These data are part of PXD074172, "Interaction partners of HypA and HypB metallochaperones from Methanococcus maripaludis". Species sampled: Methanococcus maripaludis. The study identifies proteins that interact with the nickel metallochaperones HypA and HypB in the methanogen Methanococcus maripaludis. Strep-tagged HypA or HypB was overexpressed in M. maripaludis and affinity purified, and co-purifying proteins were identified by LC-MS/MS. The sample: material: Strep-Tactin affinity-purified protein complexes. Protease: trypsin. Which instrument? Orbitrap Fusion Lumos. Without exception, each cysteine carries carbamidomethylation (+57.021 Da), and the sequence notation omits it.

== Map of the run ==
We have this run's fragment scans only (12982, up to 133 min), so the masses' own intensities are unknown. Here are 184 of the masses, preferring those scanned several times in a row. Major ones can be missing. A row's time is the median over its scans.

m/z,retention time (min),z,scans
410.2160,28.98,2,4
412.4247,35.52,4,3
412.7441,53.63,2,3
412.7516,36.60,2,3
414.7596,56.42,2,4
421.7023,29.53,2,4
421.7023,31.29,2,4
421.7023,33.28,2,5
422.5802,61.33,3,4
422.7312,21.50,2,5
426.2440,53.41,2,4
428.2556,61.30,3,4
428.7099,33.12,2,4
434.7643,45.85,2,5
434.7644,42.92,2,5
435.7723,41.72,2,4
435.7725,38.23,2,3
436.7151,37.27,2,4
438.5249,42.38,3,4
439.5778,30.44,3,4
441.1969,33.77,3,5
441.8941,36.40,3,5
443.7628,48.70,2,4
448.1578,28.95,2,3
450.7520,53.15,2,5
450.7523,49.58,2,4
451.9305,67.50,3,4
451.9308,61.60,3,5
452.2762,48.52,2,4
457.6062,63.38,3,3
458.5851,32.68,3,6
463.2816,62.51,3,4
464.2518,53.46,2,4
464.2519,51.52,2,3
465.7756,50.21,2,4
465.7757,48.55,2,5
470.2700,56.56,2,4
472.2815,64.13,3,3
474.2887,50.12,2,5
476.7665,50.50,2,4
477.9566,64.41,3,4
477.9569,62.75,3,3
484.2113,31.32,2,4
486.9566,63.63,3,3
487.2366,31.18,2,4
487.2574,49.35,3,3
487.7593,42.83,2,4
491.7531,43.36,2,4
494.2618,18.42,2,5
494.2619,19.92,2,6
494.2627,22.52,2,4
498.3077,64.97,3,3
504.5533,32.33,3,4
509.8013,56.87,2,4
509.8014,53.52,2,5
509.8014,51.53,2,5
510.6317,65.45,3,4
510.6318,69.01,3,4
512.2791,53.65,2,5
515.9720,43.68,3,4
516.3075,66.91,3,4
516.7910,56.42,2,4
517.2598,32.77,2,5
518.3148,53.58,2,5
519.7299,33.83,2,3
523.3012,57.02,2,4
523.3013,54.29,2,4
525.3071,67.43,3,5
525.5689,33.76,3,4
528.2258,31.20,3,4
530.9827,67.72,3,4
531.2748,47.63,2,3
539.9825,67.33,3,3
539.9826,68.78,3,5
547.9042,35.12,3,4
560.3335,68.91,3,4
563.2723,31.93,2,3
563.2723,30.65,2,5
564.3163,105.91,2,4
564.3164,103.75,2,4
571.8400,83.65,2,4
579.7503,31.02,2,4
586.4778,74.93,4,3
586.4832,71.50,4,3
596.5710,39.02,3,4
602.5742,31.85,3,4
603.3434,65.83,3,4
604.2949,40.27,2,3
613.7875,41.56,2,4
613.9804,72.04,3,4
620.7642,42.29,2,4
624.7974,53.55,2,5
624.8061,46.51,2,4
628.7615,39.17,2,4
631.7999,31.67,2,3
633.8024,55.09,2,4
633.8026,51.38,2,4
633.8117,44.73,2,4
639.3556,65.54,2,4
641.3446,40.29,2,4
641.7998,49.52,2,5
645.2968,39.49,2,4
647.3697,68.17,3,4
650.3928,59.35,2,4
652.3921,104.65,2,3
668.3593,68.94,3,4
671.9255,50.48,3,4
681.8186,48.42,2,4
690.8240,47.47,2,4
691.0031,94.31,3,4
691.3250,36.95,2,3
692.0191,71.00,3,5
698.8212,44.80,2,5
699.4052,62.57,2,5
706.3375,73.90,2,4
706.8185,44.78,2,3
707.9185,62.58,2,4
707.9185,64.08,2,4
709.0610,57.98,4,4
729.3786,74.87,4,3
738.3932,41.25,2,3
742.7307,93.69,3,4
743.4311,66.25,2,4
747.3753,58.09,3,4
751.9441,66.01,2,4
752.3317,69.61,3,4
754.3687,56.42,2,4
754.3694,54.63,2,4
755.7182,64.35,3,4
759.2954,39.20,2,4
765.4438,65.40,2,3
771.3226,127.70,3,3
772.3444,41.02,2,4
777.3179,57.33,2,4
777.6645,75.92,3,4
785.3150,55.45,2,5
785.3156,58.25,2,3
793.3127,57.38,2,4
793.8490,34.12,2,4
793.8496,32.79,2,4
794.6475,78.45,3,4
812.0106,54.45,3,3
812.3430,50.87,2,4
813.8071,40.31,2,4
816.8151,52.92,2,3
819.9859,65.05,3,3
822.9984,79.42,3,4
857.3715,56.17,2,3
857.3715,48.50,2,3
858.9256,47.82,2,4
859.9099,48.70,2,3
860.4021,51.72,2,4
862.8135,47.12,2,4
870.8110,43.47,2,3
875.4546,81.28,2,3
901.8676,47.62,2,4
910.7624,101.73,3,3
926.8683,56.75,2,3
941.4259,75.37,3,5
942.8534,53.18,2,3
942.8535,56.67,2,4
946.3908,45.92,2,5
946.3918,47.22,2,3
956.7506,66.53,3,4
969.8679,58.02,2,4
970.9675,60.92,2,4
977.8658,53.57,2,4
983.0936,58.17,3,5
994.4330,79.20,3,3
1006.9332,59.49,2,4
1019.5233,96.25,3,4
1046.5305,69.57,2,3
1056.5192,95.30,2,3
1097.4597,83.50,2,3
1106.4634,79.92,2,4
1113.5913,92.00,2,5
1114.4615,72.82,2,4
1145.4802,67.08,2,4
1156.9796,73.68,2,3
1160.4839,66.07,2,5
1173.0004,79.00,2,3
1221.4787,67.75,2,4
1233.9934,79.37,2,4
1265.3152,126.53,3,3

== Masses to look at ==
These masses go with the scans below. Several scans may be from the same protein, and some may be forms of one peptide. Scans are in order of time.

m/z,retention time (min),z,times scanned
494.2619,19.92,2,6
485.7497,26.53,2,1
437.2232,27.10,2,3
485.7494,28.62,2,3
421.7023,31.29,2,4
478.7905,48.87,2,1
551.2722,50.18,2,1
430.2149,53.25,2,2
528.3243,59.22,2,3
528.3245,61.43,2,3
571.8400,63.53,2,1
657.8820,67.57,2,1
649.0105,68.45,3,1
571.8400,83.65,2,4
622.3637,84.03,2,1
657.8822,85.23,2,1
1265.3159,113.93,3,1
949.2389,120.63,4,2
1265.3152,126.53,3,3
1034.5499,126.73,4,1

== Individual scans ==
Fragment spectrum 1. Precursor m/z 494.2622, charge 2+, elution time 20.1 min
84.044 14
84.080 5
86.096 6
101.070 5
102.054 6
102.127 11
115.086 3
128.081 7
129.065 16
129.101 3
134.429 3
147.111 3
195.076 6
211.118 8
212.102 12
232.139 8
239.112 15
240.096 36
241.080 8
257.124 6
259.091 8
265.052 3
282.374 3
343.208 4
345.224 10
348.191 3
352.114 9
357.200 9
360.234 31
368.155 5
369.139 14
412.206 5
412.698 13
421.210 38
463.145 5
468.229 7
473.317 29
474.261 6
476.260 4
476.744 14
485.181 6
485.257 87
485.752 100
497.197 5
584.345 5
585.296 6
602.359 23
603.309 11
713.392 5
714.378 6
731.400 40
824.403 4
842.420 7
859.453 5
Peak assignments: y1+ +K (147.11) | y3+ +GR (360.23) | y4+ +L (473.32) | y5+ +E (602.36) | y6+ +E (731.40) | y7+ +Q (859.45) | b2+ +QQ (257.12) | b7++ (421.21) | y1-H2O+ (129.10) | y3-NH3+ (343.21) | y5-H2O+ (584.35) | y6-H2O+ (713.39) | y6-NH3+ (714.38) | y6-H2O++ (357.20) | b2-H2O+ (239.11) | b2-NH3+ (240.10) | b3-H2O+ (368.16) | b3-NH3+ (369.14) | b4-H2O+ (497.20) | b7-H2O++ (412.21) | b7-NH3++ (412.70) | a1+ (101.07) | p-H2O++ (485.26) | p-NH3++ (485.75) | internal EE-H2O (241.08) | internal EE (259.09) | Imm-E-H2O (84.04) | Imm-K-NH3 (84.08) | Imm-L/I (86.10) | Imm-E (102.05)
Peptide: QQEELGRK
ID confidence: 99%

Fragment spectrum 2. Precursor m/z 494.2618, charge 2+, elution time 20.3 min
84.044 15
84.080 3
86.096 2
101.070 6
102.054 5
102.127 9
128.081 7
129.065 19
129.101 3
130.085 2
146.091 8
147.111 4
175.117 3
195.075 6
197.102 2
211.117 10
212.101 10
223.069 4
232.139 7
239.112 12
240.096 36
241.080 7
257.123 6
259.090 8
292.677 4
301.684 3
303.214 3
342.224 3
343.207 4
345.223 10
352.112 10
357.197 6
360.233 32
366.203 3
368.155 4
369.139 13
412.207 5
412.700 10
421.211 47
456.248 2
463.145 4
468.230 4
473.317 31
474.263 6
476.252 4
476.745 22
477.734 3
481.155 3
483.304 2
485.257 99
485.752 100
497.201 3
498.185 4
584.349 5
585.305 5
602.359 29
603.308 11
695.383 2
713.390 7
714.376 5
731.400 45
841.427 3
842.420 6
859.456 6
Same precursor as scan 1 and at about the same time. Shared peaks include scan 1's b2+, b7++, y1+, y3+, y4+, y5+, y6+ and y7+.
Peak assignments: y1+ +K (147.11) | y2+ +R (303.21) | y3+ +G (360.23) | y4+ +L (473.32) | y5+ +E (602.36) | y5++ (301.68) | y6+ +E (731.40) | y6++ (366.20) | y7+ +Q (859.46) | b2+ +QQ (257.12) | b7++ (421.21) | y1-H2O+ (129.10) | y1-NH3+ (130.09) | y3-H2O+ (342.22) | y3-NH3+ (343.21) | y5-H2O+ (584.35) | y5-H2O++ (292.68) | y6-H2O+ (713.39) | y6-NH3+ (714.38) | y6-H2O++ (357.20) | b2-H2O+ (239.11) | b2-NH3+ (240.10) | b3-H2O+ (368.16) | b3-NH3+ (369.14) | b4-H2O+ (497.20) | b4-NH3+ (498.19) | b7-H2O++ (412.21) | b7-NH3++ (412.70) | a1+ (101.07) | p-H2O++ (485.26) | p-NH3++ (485.75) | internal EE-H2O (241.08) | internal EE (259.09) | Imm-E-H2O (84.04) | Imm-K-NH3 (84.08) | Imm-L/I (86.10) | Imm-E (102.05)
Peptide: QQEELGRK
ID confidence: 99%

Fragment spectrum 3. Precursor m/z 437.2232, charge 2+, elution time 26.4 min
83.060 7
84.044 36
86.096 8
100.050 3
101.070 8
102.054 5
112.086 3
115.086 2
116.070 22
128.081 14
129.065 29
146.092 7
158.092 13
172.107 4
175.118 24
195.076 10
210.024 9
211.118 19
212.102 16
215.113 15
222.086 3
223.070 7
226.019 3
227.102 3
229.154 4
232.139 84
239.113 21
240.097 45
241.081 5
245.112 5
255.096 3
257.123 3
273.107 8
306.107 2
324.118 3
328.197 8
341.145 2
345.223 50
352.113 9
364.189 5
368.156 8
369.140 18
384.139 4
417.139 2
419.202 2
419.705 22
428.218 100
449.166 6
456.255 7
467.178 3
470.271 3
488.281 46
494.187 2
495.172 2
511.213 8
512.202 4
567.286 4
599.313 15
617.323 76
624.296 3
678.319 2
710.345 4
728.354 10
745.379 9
Compared with scan 2, this peptide measures about 114.08 Da lighter. Shared peaks include scan 2's b2+. Shifted by that mass: that scan's y5+ to 488.28 (y4+ here), y6+ to 617.32 (y5+ here), y7+ to 745.38 (y6+ here).
Peak assignments: y1+ +R (175.12) | y2+ +G (232.14) | y3+ +L (345.22) | y4+ +E(me) (488.28) | y5+ +E (617.32) | y6+ +Q (745.38) | b2+ +QQ (257.12) | y1-NH3+ (158.09) | y2-NH3+ (215.11) | y3-NH3+ (328.20) | y4-H2O+ (470.27) | y5-H2O+ (599.31) | y6-NH3+ (728.35) | y6-H2O++ (364.19) | b2-H2O+ (239.11) | b2-NH3+ (240.10) | b3-H2O+ (368.16) | b3-NH3+ (369.14) | b4-H2O+ (511.21) | b4-NH3+ (512.20) | b5-H2O+ (624.30) | a1+ (101.07) | p-H2O++ (428.22) | internal EE(me)-CO (245.11) | internal EE(me)-H2O (255.10) | internal EE(me) (273.11) | Imm-E-H2O (84.04) | Imm-L/I (86.10) | Imm-E (102.05) | Imm-R-NH3 (112.09)
Peptide: QQEE(me)LGR
ID confidence: 90%

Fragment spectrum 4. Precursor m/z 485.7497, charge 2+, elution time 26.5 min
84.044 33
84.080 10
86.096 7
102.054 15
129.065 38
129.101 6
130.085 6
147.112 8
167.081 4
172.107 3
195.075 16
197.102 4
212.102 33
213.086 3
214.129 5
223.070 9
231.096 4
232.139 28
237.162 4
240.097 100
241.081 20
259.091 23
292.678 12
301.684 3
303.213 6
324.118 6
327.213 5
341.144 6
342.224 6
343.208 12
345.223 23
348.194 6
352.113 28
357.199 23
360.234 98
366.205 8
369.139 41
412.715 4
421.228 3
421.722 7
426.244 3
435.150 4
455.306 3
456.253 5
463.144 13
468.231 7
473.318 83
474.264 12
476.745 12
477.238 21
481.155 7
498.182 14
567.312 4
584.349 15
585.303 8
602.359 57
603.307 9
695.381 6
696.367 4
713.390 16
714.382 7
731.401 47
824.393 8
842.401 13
Relative to scan 2, the neutral mass is about 17.02 Da lighter. Shared peaks include that scan's y1+, y2+, y3+, y4+, y5+, y5++, y6+ and y6++. Shifted by that mass: scan 2's b2+ to 240.10.
Peak assignments: y1+ +K (147.11) | y2+ +R (303.21) | y3+ +G (360.23) | y4+ +L (473.32) | y4++ (237.16) | y5+ +E (602.36) | y5++ (301.68) | y6+ +E (731.40) | y6++ (366.21) | b2+ +(pyro)-QQ (240.10) | b3+ +E (369.14) | b4+ +E (498.18) | b7+ +LGR (824.39) | y1-H2O+ (129.10) | y1-NH3+ (130.09) | y3-H2O+ (342.22) | y3-NH3+ (343.21) | y4-H2O+ (455.31) | y5-H2O+ (584.35) | y5-H2O++ (292.68) | y6-H2O+ (713.39) | y6-NH3+ (714.38) | y6-H2O++ (357.20) | y7-H2O++ (421.23) | y7-NH3++ (421.72) | b2-NH3+ (223.07) | b3-NH3+ (352.11) | b4-NH3+ (481.16) | a1+ (84.04) | a2+ (212.10) | a3+ (341.14) | p-H2O++ (476.75) | p-NH3++ (477.24) | internal GR (214.13) | internal EE-CO (231.10) | internal EE-H2O (241.08) | internal EE (259.09) | internal LGR (327.21) | internal ELGR (456.25) | Imm-K-NH3 (84.08) | Imm-L/I (86.10) | Imm-E (102.05)
Peptide: (pyro)-QQEELGRK
ID confidence: 99%

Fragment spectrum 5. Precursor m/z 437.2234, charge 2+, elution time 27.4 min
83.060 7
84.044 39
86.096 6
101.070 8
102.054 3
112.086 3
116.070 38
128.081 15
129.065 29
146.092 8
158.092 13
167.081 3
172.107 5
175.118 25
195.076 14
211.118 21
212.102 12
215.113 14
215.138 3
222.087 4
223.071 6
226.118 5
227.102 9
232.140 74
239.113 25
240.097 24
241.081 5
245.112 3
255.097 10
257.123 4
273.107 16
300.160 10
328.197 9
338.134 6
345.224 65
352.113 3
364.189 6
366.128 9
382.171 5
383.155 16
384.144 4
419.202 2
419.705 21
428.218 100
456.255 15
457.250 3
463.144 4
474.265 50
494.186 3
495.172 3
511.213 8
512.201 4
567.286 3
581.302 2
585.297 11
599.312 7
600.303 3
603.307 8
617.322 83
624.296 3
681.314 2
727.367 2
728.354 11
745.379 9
The same precursor as scan 3. A modification may sit on another residue here, which would move the fragments between the two sites. Recurring here: scan 3's b2+, y1+, y2+, y3+, y5+ and y6+.
Peak assignments: y1+ +R (175.12) | y2+ +G (232.14) | y3+ +L (345.22) | y4+ +E (474.27) | y5+ +E(me) (617.32) | y6+ +Q (745.38) | b2+ +QQ (257.12) | y1-NH3+ (158.09) | y2-NH3+ (215.11) | y3-NH3+ (328.20) | y4-H2O+ (456.26) | y5-H2O+ (599.31) | y5-H2O++ (300.16) | y6-H2O+ (727.37) | y6-NH3+ (728.35) | y6-H2O++ (364.19) | b2-H2O+ (239.11) | b2-NH3+ (240.10) | b3-H2O+ (382.17) | b3-NH3+ (383.16) | b4-H2O+ (511.21) | b4-NH3+ (512.20) | b5-H2O+ (624.30) | b6-H2O+ (681.31) | a1+ (101.07) | p-H2O++ (428.22) | internal E(me)E-CO (245.11) | internal E(me)E-H2O (255.10) | internal E(me)E (273.11) | Imm-E-H2O (84.04) | Imm-L/I (86.10) | Imm-E (102.05) | Imm-R-NH3 (112.09)
Peptide: QQE(me)ELGR
ID confidence: 90%

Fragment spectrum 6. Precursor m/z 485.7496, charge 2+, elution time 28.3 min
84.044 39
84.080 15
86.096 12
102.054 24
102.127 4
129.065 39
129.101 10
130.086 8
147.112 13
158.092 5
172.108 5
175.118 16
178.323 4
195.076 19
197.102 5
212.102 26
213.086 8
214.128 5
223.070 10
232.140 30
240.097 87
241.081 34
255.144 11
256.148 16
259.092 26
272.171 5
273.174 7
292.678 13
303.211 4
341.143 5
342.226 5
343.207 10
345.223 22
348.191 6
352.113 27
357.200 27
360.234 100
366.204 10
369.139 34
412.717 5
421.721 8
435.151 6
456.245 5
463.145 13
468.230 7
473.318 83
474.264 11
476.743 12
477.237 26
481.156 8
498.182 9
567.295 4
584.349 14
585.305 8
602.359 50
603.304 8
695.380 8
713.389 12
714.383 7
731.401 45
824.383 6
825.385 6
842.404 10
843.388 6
Same precursor as scan 4, but 2 min later. The peaks in common include that scan's b7+, y1+, y2+, y3+, y4+, y5+, y6+ and y6++.
Peak assignments: y1+ +K (147.11) | y2+ +R (303.21) | y3+ +G (360.23) | y4+ +L (473.32) | y5+ +E (602.36) | y6+ +E (731.40) | y6++ (366.20) | b2+ +(pyro)-QQ (240.10) | b3+ +E (369.14) | b4+ +E (498.18) | b7+ +LGR (824.38) | y1-H2O+ (129.10) | y1-NH3+ (130.09) | y3-H2O+ (342.23) | y3-NH3+ (343.21) | y5-H2O+ (584.35) | y5-H2O++ (292.68) | y6-H2O+ (713.39) | y6-H2O++ (357.20) | y7-NH3++ (421.72) | b2-NH3+ (223.07) | b3-NH3+ (352.11) | b4-NH3+ (481.16) | a1+ (84.04) | a2+ (212.10) | a3+ (341.14) | p-H2O++ (476.74) | p-NH3++ (477.24) | internal GR (214.13) | internal EE-H2O (241.08) | internal EE (259.09) | Imm-K-NH3 (84.08) | Imm-L/I (86.10) | Imm-E (102.05) | b7+ M+1 (825.39)
Peptide: (pyro)-QQEELGRK
ID confidence: 99%

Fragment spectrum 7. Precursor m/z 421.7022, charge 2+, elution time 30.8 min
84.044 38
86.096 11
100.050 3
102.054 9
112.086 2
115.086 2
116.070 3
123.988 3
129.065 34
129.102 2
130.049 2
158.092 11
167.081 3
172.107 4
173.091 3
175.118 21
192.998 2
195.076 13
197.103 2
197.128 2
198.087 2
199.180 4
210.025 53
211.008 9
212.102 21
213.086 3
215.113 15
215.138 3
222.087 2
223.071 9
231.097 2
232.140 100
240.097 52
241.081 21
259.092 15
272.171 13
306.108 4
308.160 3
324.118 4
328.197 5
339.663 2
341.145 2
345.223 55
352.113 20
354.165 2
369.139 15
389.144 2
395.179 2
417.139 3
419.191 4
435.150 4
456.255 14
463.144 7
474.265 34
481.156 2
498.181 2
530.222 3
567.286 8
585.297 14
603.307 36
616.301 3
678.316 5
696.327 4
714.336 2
Compared with scan 6, the neutral mass is about 128.09 Da lighter. The peaks in common include that scan's b2+, b3+ and b4+. Moved by the same mass: that scan's y2+ to 175.12 (y1+ here), y3+ to 232.14 (y2+ here), y4+ to 345.22 (y3+ here), y5+ to 474.27 (y4+ here), y6+ to 603.31 (y5+ here).
Peak assignments: y1+ +R (175.12) | y2+ +G (232.14) | y3+ +L (345.22) | y4+ +E (474.27) | y5+ +E (603.31) | b2+ +(pyro)-QQ (240.10) | b3+ +E (369.14) | b4+ +E (498.18) | y1-NH3+ (158.09) | y2-NH3+ (215.11) | y3-NH3+ (328.20) | y4-H2O+ (456.26) | y5-H2O+ (585.30) | y6-NH3+ (714.34) | b2-H2O+ (222.09) | b2-NH3+ (223.07) | b3-NH3+ (352.11) | b4-NH3+ (481.16) | a1+ (84.04) | a2+ (212.10) | a3+ (341.15) | internal EE-CO (231.10) | internal EE-H2O (241.08) | internal EE (259.09) | Imm-L/I (86.10) | Imm-E (102.05) | Imm-R-NH3 (112.09)
Peptide: (pyro)-QQEELGR
ID confidence: 99%

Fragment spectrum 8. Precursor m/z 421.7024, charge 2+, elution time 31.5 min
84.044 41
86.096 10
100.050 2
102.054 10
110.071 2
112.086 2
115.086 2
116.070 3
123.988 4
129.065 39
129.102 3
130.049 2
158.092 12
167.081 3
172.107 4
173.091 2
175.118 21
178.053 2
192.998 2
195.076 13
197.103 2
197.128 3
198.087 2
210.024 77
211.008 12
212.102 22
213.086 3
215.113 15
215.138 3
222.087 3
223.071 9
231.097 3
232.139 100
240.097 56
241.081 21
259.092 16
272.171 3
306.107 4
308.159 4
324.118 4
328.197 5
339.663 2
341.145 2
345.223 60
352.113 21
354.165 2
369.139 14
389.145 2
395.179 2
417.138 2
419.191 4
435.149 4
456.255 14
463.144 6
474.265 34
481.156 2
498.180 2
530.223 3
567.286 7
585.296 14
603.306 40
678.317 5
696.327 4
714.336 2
Same precursor as scan 7. The peaks in common include scan 7's b2+, b3+, b4+, y1+, y2+, y3+, y4+ and y5+.
Peak assignments: y1+ +R (175.12) | y2+ +G (232.14) | y3+ +L (345.22) | y4+ +E (474.27) | y5+ +E (603.31) | b2+ +(pyro)-QQ (240.10) | b3+ +E (369.14) | b4+ +E (498.18) | y1-NH3+ (158.09) | y2-NH3+ (215.11) | y3-NH3+ (328.20) | y4-H2O+ (456.26) | y5-H2O+ (585.30) | y6-NH3+ (714.34) | b2-H2O+ (222.09) | b2-NH3+ (223.07) | b3-NH3+ (352.11) | b4-NH3+ (481.16) | a1+ (84.04) | a2+ (212.10) | a3+ (341.15) | internal EE-CO (231.10) | internal EE-H2O (241.08) | internal EE (259.09) | Imm-L/I (86.10) | Imm-E (102.05) | Imm-R-NH3 (112.09)
Peptide: (pyro)-QQEELGR
ID confidence: 99%

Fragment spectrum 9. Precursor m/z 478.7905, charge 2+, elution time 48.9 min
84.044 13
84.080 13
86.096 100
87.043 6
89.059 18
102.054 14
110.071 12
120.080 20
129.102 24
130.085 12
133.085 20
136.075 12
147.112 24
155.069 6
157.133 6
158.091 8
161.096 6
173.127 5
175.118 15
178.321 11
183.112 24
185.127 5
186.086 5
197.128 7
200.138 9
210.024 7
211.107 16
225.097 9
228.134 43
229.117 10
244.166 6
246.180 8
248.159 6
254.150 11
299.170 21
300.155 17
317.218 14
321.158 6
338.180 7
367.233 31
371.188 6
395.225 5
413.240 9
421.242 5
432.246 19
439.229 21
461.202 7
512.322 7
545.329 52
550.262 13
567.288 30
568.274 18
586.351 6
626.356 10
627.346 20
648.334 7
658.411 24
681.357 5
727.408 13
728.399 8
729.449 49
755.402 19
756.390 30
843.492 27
Peak assignments: y1+ +K (147.11) | y2+ +V (246.18) | y3+ +A (317.22) | y4+ +D (432.25) | y5+ +L (545.33) | y6+ +I (658.41) | y7+ +A (729.45) | y8+ +N (843.49) | b2+ +LN (228.13) | b3+ +A (299.17) | y1-H2O+ (129.10) | y1-NH3+ (130.09) | y8-H2O++ (413.24) | b2-NH3+ (211.11) | b4-NH3+ (395.23) | a2+ (200.14) | internal AI-CO (157.13) | internal NA-CO (158.09) | internal AI (185.13) | internal NA (186.09) | internal LD (229.12) | internal LDA (300.16) | Imm-K-NH3 (84.08) | Imm-L/I (86.10)
Peptide: LNAILDAVK
ID confidence: 99%

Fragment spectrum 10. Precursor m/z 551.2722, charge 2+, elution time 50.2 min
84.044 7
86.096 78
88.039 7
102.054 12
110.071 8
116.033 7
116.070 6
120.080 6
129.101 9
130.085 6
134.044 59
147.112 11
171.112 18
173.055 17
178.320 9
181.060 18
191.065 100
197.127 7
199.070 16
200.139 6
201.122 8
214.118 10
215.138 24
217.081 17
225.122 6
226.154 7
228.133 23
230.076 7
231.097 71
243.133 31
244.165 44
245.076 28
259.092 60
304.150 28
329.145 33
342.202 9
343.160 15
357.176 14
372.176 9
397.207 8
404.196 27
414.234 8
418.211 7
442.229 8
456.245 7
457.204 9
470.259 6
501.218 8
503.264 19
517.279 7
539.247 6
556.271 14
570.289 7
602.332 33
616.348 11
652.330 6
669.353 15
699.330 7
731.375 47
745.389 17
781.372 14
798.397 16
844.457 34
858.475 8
Peak assignments: y1+ +D (134.04) | y2+ +G (191.07) | y3+ +I (304.15) | b2+ +VN (214.12) | b3+ +D (329.15) | b4+ +I (442.23) | b5+ +N (556.27) | b6+ +L (669.35) | b7+ +E (798.40) | y1-H2O+ (116.03) | y2-H2O+ (173.06) | b5-NH3+ (539.25) | b6-NH3+ (652.33) | b7-NH3+ (781.37) | a4+ (414.23) | internal NDI (343.16) | internal NLE (357.18) | internal DINL (456.25) | internal NDIN (457.20) | internal INLE (470.26) | Imm-E-H2O (84.04) | Imm-L/I (86.10) | Imm-D (88.04) | Imm-E (102.05)
Peptide: VNDINLEIGD
ID confidence: 99%

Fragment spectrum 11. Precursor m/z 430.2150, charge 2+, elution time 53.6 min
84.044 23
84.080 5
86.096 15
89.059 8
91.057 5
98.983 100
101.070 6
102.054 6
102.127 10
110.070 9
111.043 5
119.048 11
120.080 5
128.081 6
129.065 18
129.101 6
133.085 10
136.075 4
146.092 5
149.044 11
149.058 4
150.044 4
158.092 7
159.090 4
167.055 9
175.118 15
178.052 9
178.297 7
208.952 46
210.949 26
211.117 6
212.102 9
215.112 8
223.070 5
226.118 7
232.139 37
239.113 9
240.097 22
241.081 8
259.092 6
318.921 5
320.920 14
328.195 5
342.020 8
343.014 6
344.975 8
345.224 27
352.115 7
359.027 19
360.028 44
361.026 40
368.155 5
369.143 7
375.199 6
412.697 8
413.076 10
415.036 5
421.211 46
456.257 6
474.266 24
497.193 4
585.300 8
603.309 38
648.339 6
Against scan 3, the neutral mass is about 14.02 Da lighter. Recurring here: scan 3's y1+, y2+ and y3+. Moved by the same mass: that scan's y4+ to 474.27, y5+ to 603.31.
Peak assignments: y1+ +R (175.12) | y2+ +G (232.14) | y3+ +L (345.22) | y4+ +E (474.27) | y5+ +E (603.31) | y1-NH3+ (158.09) | y2-NH3+ (215.11) | y3-NH3+ (328.20) | y4-H2O+ (456.26) | y5-H2O+ (585.30) | b2-H2O+ (239.11) | b2-NH3+ (240.10) | b3-H2O+ (368.16) | b3-NH3+ (369.14) | b4-H2O+ (497.19) | a1+ (101.07) | p-H2O++ (421.21) | Imm-E-H2O (84.04) | Imm-L/I (86.10) | Imm-E (102.05)
Peptide: QQEELGR
ID confidence: 98%

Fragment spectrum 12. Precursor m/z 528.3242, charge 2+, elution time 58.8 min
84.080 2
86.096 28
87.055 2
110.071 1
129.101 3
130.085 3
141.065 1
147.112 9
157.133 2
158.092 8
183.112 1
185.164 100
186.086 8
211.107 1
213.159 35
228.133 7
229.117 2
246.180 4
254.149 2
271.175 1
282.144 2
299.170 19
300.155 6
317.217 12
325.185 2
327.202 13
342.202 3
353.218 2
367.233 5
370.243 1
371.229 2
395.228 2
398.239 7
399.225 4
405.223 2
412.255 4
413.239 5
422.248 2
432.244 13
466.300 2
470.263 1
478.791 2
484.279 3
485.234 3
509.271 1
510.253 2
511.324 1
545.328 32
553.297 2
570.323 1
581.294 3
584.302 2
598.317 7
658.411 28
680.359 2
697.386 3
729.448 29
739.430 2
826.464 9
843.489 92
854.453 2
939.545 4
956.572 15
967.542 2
Compared with scan 9, this peptide measures about 99.07 Da heavier. The peaks in common include that scan's y1+, y2+, y3+, y4+, y5+, y6+, y7+ and y8+. Shifted by that mass: that scan's b2+ to 327.20 (b3+ here), b3+ to 398.24 (b4+ here).
Peak assignments: y1+ +K (147.11) | y2+ +V (246.18) | y3+ +A (317.22) | y4+ +D (432.24) | y5+ +L (545.33) | y6+ +I (658.41) | y7+ +A (729.45) | y8+ +N (843.49) | y8++ (422.25) | y9+ +L (956.57) | y9++ (478.79) | b2+ +VL (213.16) | b3+ +N (327.20) | b4+ +A (398.24) | b5+ +I (511.32) | b7+ +LD (739.43) | y1-H2O+ (129.10) | y1-NH3+ (130.09) | y8-NH3+ (826.46) | y8-H2O++ (413.24) | y9-NH3+ (939.55) | a2+ (185.16) | a4+ (370.24) | internal NA-CO (158.09) | internal NA (186.09) | internal LN (228.13) | internal LD (229.12) | internal LNA (299.17) | internal LDA (300.16) | internal ILD (342.20) | internal LDAV (399.23) | internal LNAI (412.26) | Imm-K-NH3 (84.08) | Imm-L/I (86.10) | Imm-N (87.06)
Peptide: VLNAILDAVK
ID confidence: 99%

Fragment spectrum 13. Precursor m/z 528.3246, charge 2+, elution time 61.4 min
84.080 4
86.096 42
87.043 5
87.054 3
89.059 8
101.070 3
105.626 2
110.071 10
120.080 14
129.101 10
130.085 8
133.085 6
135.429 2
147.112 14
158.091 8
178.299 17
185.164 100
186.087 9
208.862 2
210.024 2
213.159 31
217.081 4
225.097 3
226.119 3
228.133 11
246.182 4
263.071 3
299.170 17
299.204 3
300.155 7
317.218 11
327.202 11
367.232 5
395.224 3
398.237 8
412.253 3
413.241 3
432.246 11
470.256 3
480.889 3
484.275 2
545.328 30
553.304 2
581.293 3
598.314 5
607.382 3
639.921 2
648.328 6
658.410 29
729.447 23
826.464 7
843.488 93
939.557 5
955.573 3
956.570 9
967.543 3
The same precursor as scan 12, but 3 min later. The peaks in common include scan 12's y2+, y3+, y4+, y5+, y6+, y7+, y8+ and y9+.
Peak assignments: y1+ +K (147.11) | y2+ +V (246.18) | y3+ +A (317.22) | y4+ +D (432.25) | y5+ +L (545.33) | y6+ +I (658.41) | y7+ +A (729.45) | y8+ +N (843.49) | y9+ +L (956.57) | b2+ +VL (213.16) | b3+ +N (327.20) | b4+ +A (398.24) | y1-H2O+ (129.10) | y1-NH3+ (130.09) | y8-NH3+ (826.46) | y8-H2O++ (413.24) | y9-NH3+ (939.56) | b6-NH3+ (607.38) | a2+ (185.16) | a3+ (299.20) | internal NA-CO (158.09) | internal NA (186.09) | internal LN (228.13) | internal LNA (299.17) | internal LDA (300.16) | internal LNAI (412.25) | Imm-K-NH3 (84.08) | Imm-L/I (86.10) | Imm-N (87.05)
Peptide: VLNAILDAVK
ID confidence: 99%

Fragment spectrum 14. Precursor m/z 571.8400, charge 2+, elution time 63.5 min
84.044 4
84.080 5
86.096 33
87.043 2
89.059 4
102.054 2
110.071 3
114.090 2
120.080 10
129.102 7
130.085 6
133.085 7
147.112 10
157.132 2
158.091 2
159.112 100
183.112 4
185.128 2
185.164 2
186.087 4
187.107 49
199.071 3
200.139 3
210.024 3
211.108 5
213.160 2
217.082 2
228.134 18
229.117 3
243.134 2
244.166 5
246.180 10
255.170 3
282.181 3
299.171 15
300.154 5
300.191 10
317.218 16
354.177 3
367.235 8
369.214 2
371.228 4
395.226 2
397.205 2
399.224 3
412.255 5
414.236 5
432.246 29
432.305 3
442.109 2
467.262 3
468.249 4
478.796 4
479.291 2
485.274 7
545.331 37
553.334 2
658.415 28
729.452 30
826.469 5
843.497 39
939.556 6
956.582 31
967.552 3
Compared with scan 13, this peptide measures about 87.03 Da heavier. The peaks in common include scan 13's y2+, y3+, y4+, y5+, y6+, y7+, y8+ and y9+. Moved by the same mass: scan 13's b2+ to 300.19 (b3+ here), b3+ to 414.24 (b4+ here), b4+ to 485.27 (b5+ here).
Peak assignments: y1+ +K (147.11) | y2+ +V (246.18) | y3+ +A (317.22) | y4+ +D (432.25) | y5+ +L (545.33) | y6+ +I (658.42) | y7+ +A (729.45) | y8+ +N (843.50) | y9+ +L (956.58) | y9++ (478.80) | b2+ +SV (187.11) | b3+ +L (300.19) | b4+ +N (414.24) | b5+ +A (485.27) | b8+ +ILD (826.47) | y1-H2O+ (129.10) | y1-NH3+ (130.09) | y9-NH3+ (939.56) | b3-H2O+ (282.18) | b4-NH3+ (397.21) | b5-H2O+ (467.26) | b5-NH3+ (468.25) | a2+ (159.11) | internal AI-CO (157.13) | internal NA-CO (158.09) | internal AI (185.13) | internal VL-CO (185.16) | internal NA (186.09) | internal LN-CO (200.14) | internal VL (213.16) | internal LN (228.13) | internal LD (229.12) | internal LNA (299.17) | internal LDA (300.15) | internal LDAV (399.22) | internal LNAI (412.26) | Imm-K-NH3 (84.08) | Imm-L/I (86.10)
Peptide: SVLNAILDAVK
ID confidence: 99%

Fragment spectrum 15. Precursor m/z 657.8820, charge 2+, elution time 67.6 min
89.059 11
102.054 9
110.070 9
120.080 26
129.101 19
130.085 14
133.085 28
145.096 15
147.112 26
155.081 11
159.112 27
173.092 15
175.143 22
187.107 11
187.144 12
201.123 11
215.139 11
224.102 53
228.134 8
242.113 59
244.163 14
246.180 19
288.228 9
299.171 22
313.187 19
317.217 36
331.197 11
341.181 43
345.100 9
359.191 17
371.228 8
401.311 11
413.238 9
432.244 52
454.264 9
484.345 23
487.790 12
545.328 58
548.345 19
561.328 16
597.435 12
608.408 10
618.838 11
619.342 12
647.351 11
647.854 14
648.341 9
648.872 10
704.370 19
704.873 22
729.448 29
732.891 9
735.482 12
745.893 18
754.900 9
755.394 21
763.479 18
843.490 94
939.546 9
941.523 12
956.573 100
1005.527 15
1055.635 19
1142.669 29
Relative to scan 14, this peptide measures about 172.08 Da heavier. Shared peaks include scan 14's y1+, y2+, y3+, y4+, y5+, y7+, y8+ and y9+. Moved by the same mass: that scan's b2+ to 359.19 (b4+ here).
Peak assignments: y1+ +K (147.11) | y2+ +V (246.18) | y3+ +A (317.22) | y4+ +D (432.24) | y5+ +L (545.33) | y7+ +AI (729.45) | y8+ +N (843.49) | y9+ +L (956.57) | y10+ +V (1055.64) | y11+ +S (1142.67) | b2+ +AT (173.09) | b4+ +SV (359.19) | y1-H2O+ (129.10) | y1-NH3+ (130.09) | y9-NH3+ (939.55) | b2-H2O+ (155.08) | b3-H2O+ (242.11) | b4-H2O+ (341.18) | b5-H2O+ (454.26) | a2+ (145.10) | a4+ (331.20) | p-H2O++ (648.87) | internal SV-CO (159.11) | internal SV (187.11) | internal LN (228.13) | internal LNA (299.17) | internal AILD (413.24)
Peptide: ATSVLNAILDAVK
ID confidence: 99%

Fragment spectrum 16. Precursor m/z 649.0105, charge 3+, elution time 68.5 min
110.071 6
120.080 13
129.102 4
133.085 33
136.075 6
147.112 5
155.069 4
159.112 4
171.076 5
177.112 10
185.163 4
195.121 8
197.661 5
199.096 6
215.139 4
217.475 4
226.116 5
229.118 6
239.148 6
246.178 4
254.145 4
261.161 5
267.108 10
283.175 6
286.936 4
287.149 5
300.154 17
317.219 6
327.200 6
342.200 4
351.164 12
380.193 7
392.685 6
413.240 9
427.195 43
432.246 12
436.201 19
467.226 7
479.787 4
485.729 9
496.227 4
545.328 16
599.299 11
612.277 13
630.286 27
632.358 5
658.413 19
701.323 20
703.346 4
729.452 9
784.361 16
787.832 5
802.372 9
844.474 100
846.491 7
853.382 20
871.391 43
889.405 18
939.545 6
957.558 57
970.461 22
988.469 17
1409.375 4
Relative to scan 15, the neutral mass is about 630.26 Da heavier. The peaks in common include that scan's y1+, y2+, y3+, y4+, y5+ and y7+.
Peak assignments: y1+ +K (147.11) | y2+ +V (246.18) | y3+ +A (317.22) | y3++ (159.11) | y4+ +D (432.25) | y5+ +L (545.33) | y6+ +I (658.41) | y7+ +A (729.45) | y8+ +N(deam) (844.47) | y9+ +L (957.56) | b2+ +HE (267.11) | b3+ +L (380.19) | b4+ +S (467.23) | b5+ +Y (630.29) | b6+ +A (701.32) | b6++ (351.16) | b7+ +T (802.37) | b8+ +S (889.41) | b9+ +V (988.47) | y1-H2O+ (129.10) | y9-H2O+ (939.55) | b5-H2O+ (612.28) | b7-H2O+ (784.36) | b7-H2O++ (392.69) | b8-H2O+ (871.39) | b8-H2O++ (436.20) | b9-H2O+ (970.46) | b9-H2O++ (485.73) | internal LN(deam) (229.12) | internal LN(deam)A (300.15) | internal ILD (342.20) | internal LN(deam)AI (413.24) | Imm-H (110.07) | Imm-Y (136.08)
Peptide: HELSYATSVLN(deam)AILDAVK
ID confidence: 90%

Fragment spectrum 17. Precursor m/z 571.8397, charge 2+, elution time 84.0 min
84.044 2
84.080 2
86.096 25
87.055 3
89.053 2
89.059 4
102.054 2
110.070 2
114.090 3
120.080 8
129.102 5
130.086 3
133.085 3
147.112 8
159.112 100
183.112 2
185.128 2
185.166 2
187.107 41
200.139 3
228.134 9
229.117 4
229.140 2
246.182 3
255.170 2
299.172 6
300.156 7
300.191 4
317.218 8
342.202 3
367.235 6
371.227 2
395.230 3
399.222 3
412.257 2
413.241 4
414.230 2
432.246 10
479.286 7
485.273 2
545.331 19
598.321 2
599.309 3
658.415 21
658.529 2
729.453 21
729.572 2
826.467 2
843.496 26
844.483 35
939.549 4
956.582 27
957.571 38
Same precursor as scan 14, but 20 min later. Shared peaks include scan 14's y2+, y3+, y4+, y5+, y6+, y7+, y8+ and y9+.
Peak assignments: y1+ +K (147.11) | y2+ +V (246.18) | y3+ +A (317.22) | y4+ +D (432.25) | y5+ +L (545.33) | y6+ +I (658.42) | y7+ +A (729.45) | y8+ +N (843.50) | y9+ +L (956.58) | b2+ +SV (187.11) | b3+ +L (300.19) | b4+ +N (414.23) | b5+ +A (485.27) | b8+ +ILD (826.47) | y1-H2O+ (129.10) | y1-NH3+ (130.09) | y8-H2O++ (413.24) | y9-NH3+ (939.55) | a2+ (159.11) | internal AI (185.13) | internal LN-CO (200.14) | internal LN (228.13) | internal LD (229.12) | internal LNA (299.17) | internal LDA (300.16) | internal ILD (342.20) | internal LDAV (399.22) | internal LNAI (412.26) | Imm-K-NH3 (84.08) | Imm-L/I (86.10) | Imm-N (87.06)
Peptide: SVLNAILDAVK
ID confidence: 99%

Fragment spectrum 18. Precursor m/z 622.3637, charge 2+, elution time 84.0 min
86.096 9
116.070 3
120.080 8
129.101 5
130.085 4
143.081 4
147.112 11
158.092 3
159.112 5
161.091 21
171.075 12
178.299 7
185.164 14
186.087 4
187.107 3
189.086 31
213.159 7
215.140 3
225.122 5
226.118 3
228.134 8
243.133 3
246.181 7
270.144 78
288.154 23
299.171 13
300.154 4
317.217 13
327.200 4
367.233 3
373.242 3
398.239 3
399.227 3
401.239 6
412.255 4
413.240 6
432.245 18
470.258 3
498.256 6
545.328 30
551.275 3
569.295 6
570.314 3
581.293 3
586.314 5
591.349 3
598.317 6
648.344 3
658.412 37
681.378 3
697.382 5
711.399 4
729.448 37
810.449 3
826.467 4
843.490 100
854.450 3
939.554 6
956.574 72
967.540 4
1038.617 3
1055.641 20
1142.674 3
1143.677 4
Relative to scan 15, this peptide measures about 71.04 Da lighter. The peaks in common include scan 15's y3+, y4+, y5+, y7+, y8+, y9+, y10+ and y11+. Moved by the same mass: that scan's b4+ to 288.15 (b3+ here).
Peak assignments: y1+ +K (147.11) | y2+ +V (246.18) | y3+ +A (317.22) | y4+ +D (432.25) | y5+ +L (545.33) | y6+ +I (658.41) | y7+ +A (729.45) | y8+ +N (843.49) | y9+ +L (956.57) | y10+ +V (1055.64) | y11+ +S (1142.67) | b2+ +TS (189.09) | b3+ +V (288.15) | b4+ +L (401.24) | b6+ +NA (586.31) | y1-H2O+ (129.10) | y1-NH3+ (130.09) | y8-NH3+ (826.47) | y8-H2O++ (413.24) | y9-NH3+ (939.55) | y10-NH3+ (1038.62) | b2-H2O+ (171.08) | b3-H2O+ (270.14) | b5-NH3+ (498.26) | b6-NH3+ (569.30) | a2+ (161.09) | a4+ (373.24) | internal NA-CO (158.09) | internal SV-CO (159.11) | internal VL-CO (185.16) | internal NA (186.09) | internal SV (187.11) | internal VL (213.16) | internal LN (228.13) | internal LNA (299.17) | internal LDA (300.15) | internal VLN (327.20) | internal VLNA (398.24) | internal LNAI (412.26) | Imm-L/I (86.10) | y11+ M+1 (1143.68)
Peptide: TSVLNAILDAVK
ID confidence: 99%

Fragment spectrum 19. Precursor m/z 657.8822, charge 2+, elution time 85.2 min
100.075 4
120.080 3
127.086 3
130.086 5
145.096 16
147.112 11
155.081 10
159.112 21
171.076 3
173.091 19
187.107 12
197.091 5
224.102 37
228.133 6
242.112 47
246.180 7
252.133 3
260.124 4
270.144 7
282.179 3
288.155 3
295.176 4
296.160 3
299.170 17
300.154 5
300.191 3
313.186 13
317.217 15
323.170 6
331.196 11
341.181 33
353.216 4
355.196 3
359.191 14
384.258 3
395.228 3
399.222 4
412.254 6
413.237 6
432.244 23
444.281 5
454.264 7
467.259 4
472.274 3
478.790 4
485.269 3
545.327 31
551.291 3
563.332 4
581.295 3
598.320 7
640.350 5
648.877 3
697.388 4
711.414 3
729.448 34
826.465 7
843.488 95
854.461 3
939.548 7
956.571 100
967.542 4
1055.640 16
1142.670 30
The same precursor as scan 15, but 18 min later. Recurring here: scan 15's y3+, y4+, y5+, y7+, y8+, y9+, y10+ and y11+.
Peak assignments: y1+ +K (147.11) | y2+ +V (246.18) | y3+ +A (317.22) | y4+ +D (432.24) | y5+ +L (545.33) | y7+ +AI (729.45) | y8+ +N (843.49) | y9+ +L (956.57) | y9++ (478.79) | y10+ +V (1055.64) | y11+ +S (1142.67) | b2+ +AT (173.09) | b3+ +S (260.12) | b4+ +V (359.19) | b5+ +L (472.27) | y1-NH3+ (130.09) | y3-NH3+ (300.19) | y8-NH3+ (826.47) | y9-NH3+ (939.55) | y11-NH3++ (563.33) | b2-H2O+ (155.08) | b3-H2O+ (242.11) | b4-H2O+ (341.18) | b5-H2O+ (454.26) | a2+ (145.10) | a4+ (331.20) | a5+ (444.28) | p-H2O++ (648.88) | internal SV-CO (159.11) | internal SV (187.11) | internal LN (228.13) | internal TSV-H2O (270.14) | internal TSV (288.16) | internal LNA (299.17) | internal LDA (300.15) | internal LDAV (399.22) | internal LNAI (412.25) | internal AILD (413.24)
Peptide: ATSVLNAILDAVK
ID confidence: 99%

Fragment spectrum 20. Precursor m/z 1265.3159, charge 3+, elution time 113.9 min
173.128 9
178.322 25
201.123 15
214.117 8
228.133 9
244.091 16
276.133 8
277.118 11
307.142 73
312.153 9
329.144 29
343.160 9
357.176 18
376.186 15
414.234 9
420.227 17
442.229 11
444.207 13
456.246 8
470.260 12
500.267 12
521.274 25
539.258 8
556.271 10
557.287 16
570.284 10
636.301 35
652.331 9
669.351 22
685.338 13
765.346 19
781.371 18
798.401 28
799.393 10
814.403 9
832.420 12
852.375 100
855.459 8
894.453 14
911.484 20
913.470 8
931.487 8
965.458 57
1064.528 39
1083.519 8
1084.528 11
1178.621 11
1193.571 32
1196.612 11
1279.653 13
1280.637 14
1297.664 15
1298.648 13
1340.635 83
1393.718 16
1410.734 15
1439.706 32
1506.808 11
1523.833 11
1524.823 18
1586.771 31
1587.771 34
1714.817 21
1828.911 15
Relative to scan 10, this peptide measures about 2692.40 Da heavier. Shared peaks include that scan's b2+, b3+, b4+, b5+, b6+ and b7+.
Peak assignments: y2+ +CK (307.14) | y3+ +I (420.23) | y4+ +T (521.27) | y5+ +D (636.30) | y6+ +E (765.35) | y7+ +S (852.38) | y8+ +I (965.46) | y9+ +V (1064.53) | y10+ +E (1193.57) | y11+ +F (1340.64) | y12+ +V (1439.71) | y13+ +F (1586.77) | y14+ +Q (1714.82) | b2+ +VN (214.12) | b3+ +D (329.14) | b4+ +I (442.23) | b5+ +N (556.27) | b6+ +L (669.35) | b7+ +E (798.40) | b8+ +I (911.48) | b10+ +GD (1083.52) | b11+ +L (1196.61) | b12+ +T (1297.66) | b13+ +L (1410.73) | b14+ +I (1523.83) | b6-NH3+ (652.33) | b7-NH3+ (781.37) | b8-NH3+ (894.45) | b12-H2O+ (1279.65) | b12-NH3+ (1280.64) | b13-NH3+ (1393.72) | b14-NH3+ (1506.81) | a4+ (414.23) | internal IS-CO (173.13) | internal IS (201.12) | internal IN (228.13) | internal DQ (244.09) | internal QF (276.13) | internal FE (277.12) | internal NDI (343.16) | internal NLE (357.18) | internal VFE (376.19) | internal SLDQ (444.21) | internal DINL (456.25) | internal INLE (470.26) | b10+ M+1 (1084.53) | y13+ M+1 (1587.77)
Peptide: VNDINLEIGDLTLISLDQLQFVFEVISEDTICK
ID confidence: 98%

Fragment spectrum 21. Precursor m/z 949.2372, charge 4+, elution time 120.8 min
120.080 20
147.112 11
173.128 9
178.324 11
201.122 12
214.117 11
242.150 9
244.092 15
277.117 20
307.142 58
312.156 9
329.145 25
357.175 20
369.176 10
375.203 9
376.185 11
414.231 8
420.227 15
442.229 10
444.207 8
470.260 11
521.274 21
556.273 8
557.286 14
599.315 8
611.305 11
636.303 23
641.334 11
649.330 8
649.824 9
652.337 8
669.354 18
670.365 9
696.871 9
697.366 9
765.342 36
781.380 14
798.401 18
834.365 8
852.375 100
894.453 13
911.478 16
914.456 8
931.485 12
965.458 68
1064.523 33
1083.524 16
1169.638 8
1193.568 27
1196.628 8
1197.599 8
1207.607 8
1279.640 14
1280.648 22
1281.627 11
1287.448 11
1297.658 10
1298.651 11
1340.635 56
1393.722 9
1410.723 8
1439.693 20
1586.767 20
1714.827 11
The same neutral mass as scan 20, in a different charge state, but 7 min later. Shared peaks include scan 20's y7+, y8+, y9+, y10+, y11+, y12+, y13+ and y14+.
Peak assignments: y1+ +K (147.11) | y2+ +C (307.14) | y3+ +I (420.23) | y4+ +T (521.27) | y5+ +D (636.30) | y6+ +E (765.34) | y7+ +S (852.38) | y8+ +I (965.46) | y9+ +V (1064.52) | y10+ +E (1193.57) | y11+ +F (1340.64) | y12+ +V (1439.69) | y13+ +F (1586.77) | y14+ +Q (1714.83) | y15++ +L (914.46) | b2+ +VN (214.12) | b3+ +D (329.15) | b4+ +I (442.23) | b5+ +N (556.27) | b6+ +L (669.35) | b7+ +E (798.40) | b8+ +I (911.48) | b10+ +GD (1083.52) | b11+ +L (1196.63) | b12+ +T (1297.66) | b13+ +L (1410.72) | y7-H2O+ (834.37) | b6-NH3+ (652.34) | b7-NH3+ (781.38) | b8-NH3+ (894.45) | b12-H2O+ (1279.64) | b12-NH3+ (1280.65) | b13-NH3+ (1393.72) | a4+ (414.23) | internal IS-CO (173.13) | internal IS (201.12) | internal QL (242.15) | internal DQ (244.09) | internal FE (277.12) | internal NLE (357.18) | internal QFV (375.20) | internal VFE (376.19) | internal SLDQ (444.21) | internal INLE (470.26) | Imm-F (120.08) | b12+ M+1 (1298.65)
Peptide: VNDINLEIGDLTLISLDQLQFVFEVISEDTICK
ID confidence: 99%

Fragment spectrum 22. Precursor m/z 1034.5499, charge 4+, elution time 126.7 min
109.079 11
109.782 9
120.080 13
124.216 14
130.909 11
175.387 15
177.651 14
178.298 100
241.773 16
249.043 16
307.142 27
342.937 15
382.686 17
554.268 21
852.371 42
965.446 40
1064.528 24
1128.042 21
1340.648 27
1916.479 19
Peak assignments: y2+ +CK (307.14) | y7+ (852.37) | y8+ +I (965.45) | y9+ +V (1064.53) | y11+ +FE (1340.65) | Imm-F (120.08)
Peptide: VIKVNDINLEIGDLTLISLDQLQFVFEVISEDTICK via the M+1 peak
ID confidence: 60%
Other candidates: none of these (40%)

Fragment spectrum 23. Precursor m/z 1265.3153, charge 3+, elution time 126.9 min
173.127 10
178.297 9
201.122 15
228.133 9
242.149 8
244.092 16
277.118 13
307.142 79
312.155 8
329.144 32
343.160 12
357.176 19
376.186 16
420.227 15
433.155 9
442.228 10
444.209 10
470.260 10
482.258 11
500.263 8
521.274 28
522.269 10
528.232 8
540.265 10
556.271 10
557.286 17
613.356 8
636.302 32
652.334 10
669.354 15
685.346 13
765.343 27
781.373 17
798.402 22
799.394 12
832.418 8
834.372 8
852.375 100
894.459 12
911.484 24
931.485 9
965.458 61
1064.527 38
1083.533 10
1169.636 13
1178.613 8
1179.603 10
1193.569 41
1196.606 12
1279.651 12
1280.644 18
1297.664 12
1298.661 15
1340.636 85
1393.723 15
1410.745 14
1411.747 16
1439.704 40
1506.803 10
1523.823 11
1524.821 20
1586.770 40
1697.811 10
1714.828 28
The same precursor as scan 20, but 13 min later. The peaks in common include that scan's y7+, y8+, y9+, y10+, y11+, y12+, y13+ and y14+.
Peak assignments: y2+ +CK (307.14) | y3+ +I (420.23) | y4+ +T (521.27) | y5+ +D (636.30) | y6+ +E (765.34) | y7+ +S (852.38) | y8+ +I (965.46) | y9+ +V (1064.53) | y10+ +E (1193.57) | y11+ +F (1340.64) | y12+ +V (1439.70) | y13+ +F (1586.77) | y14+ +Q (1714.83) | b3+ +VND (329.14) | b4+ +I (442.23) | b5+ +N (556.27) | b6+ +L (669.35) | b7+ +E (798.40) | b8+ +I (911.48) | b10+ +GD (1083.53) | b11+ +L (1196.61) | b12+ +T (1297.66) | b13+ +L (1410.75) | b14+ +I (1523.82) | y7-H2O+ (834.37) | y14-NH3+ (1697.81) | b6-NH3+ (652.33) | b7-NH3+ (781.37) | b8-NH3+ (894.46) | b11-H2O+ (1178.61) | b12-H2O+ (1279.65) | b12-NH3+ (1280.64) | b13-NH3+ (1393.72) | b14-NH3+ (1506.80) | internal IS-CO (173.13) | internal IS (201.12) | internal IN (228.13) | internal QL (242.15) | internal DQ (244.09) | internal FE (277.12) | internal NDI (343.16) | internal NLE (357.18) | internal VFE (376.19) | internal SEDT (433.16) | internal SLDQ (444.21) | internal INLE (470.26) | internal QFVF (522.27) | b12+ M+1 (1298.66) | b13+ M+1 (1411.75)
Peptide: VNDINLEIGDLTLISLDQLQFVFEVISEDTICK
ID confidence: 99%

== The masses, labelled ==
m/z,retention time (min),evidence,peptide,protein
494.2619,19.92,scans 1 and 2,QQEELGRK,hypA
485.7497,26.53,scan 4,(pyro)-QQEELGRK,hypA
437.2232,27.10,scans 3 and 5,QQE(me)ELGR,hypA
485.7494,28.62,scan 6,(pyro)-QQEELGRK,hypA
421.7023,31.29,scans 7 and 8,(pyro)-QQEELGR,hypA
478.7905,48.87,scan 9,LNAILDAVK,hypA
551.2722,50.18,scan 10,VNDINLEIGD,hypA
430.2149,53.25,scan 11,QQEELGR,hypA
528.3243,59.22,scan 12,VLNAILDAVK,hypA
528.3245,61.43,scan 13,VLNAILDAVK,hypA
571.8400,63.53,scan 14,SVLNAILDAVK,hypA
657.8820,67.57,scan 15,ATSVLNAILDAVK,hypA
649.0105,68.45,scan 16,HELSYATSVLN(deam)AILDAVK,hypA
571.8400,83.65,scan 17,SVLNAILDAVK,hypA
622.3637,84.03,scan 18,TSVLNAILDAVK,hypA
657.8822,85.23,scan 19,ATSVLNAILDAVK,hypA
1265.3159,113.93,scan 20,VNDINLEIGDLTLISLDQLQFVFEVISEDTICK,hypA
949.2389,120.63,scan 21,VNDINLEIGDLTLISLDQLQFVFEVISEDTICK,hypA
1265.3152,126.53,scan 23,VNDINLEIGDLTLISLDQLQFVFEVISEDTICK,hypA
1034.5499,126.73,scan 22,VIKVNDINLEIGDLTLISLDQLQFVFEVISEDTICK via the M+1 peak (uncertain),"hypA, if the peptide is right"

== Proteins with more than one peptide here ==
- Scans 1, 2, 3, 4, 5, 6, 7, 8, 9, 10, 11, 12, 13, 14, 15, 16, 17, 18, 19, 20, 21 and 23: 10 peptides of Hydrogenase maturation factor HypA (hypA, Q6M0H0). These scans cover residues 2-27 and 31-63 of its 126 residues. Scan 22 may belong here too.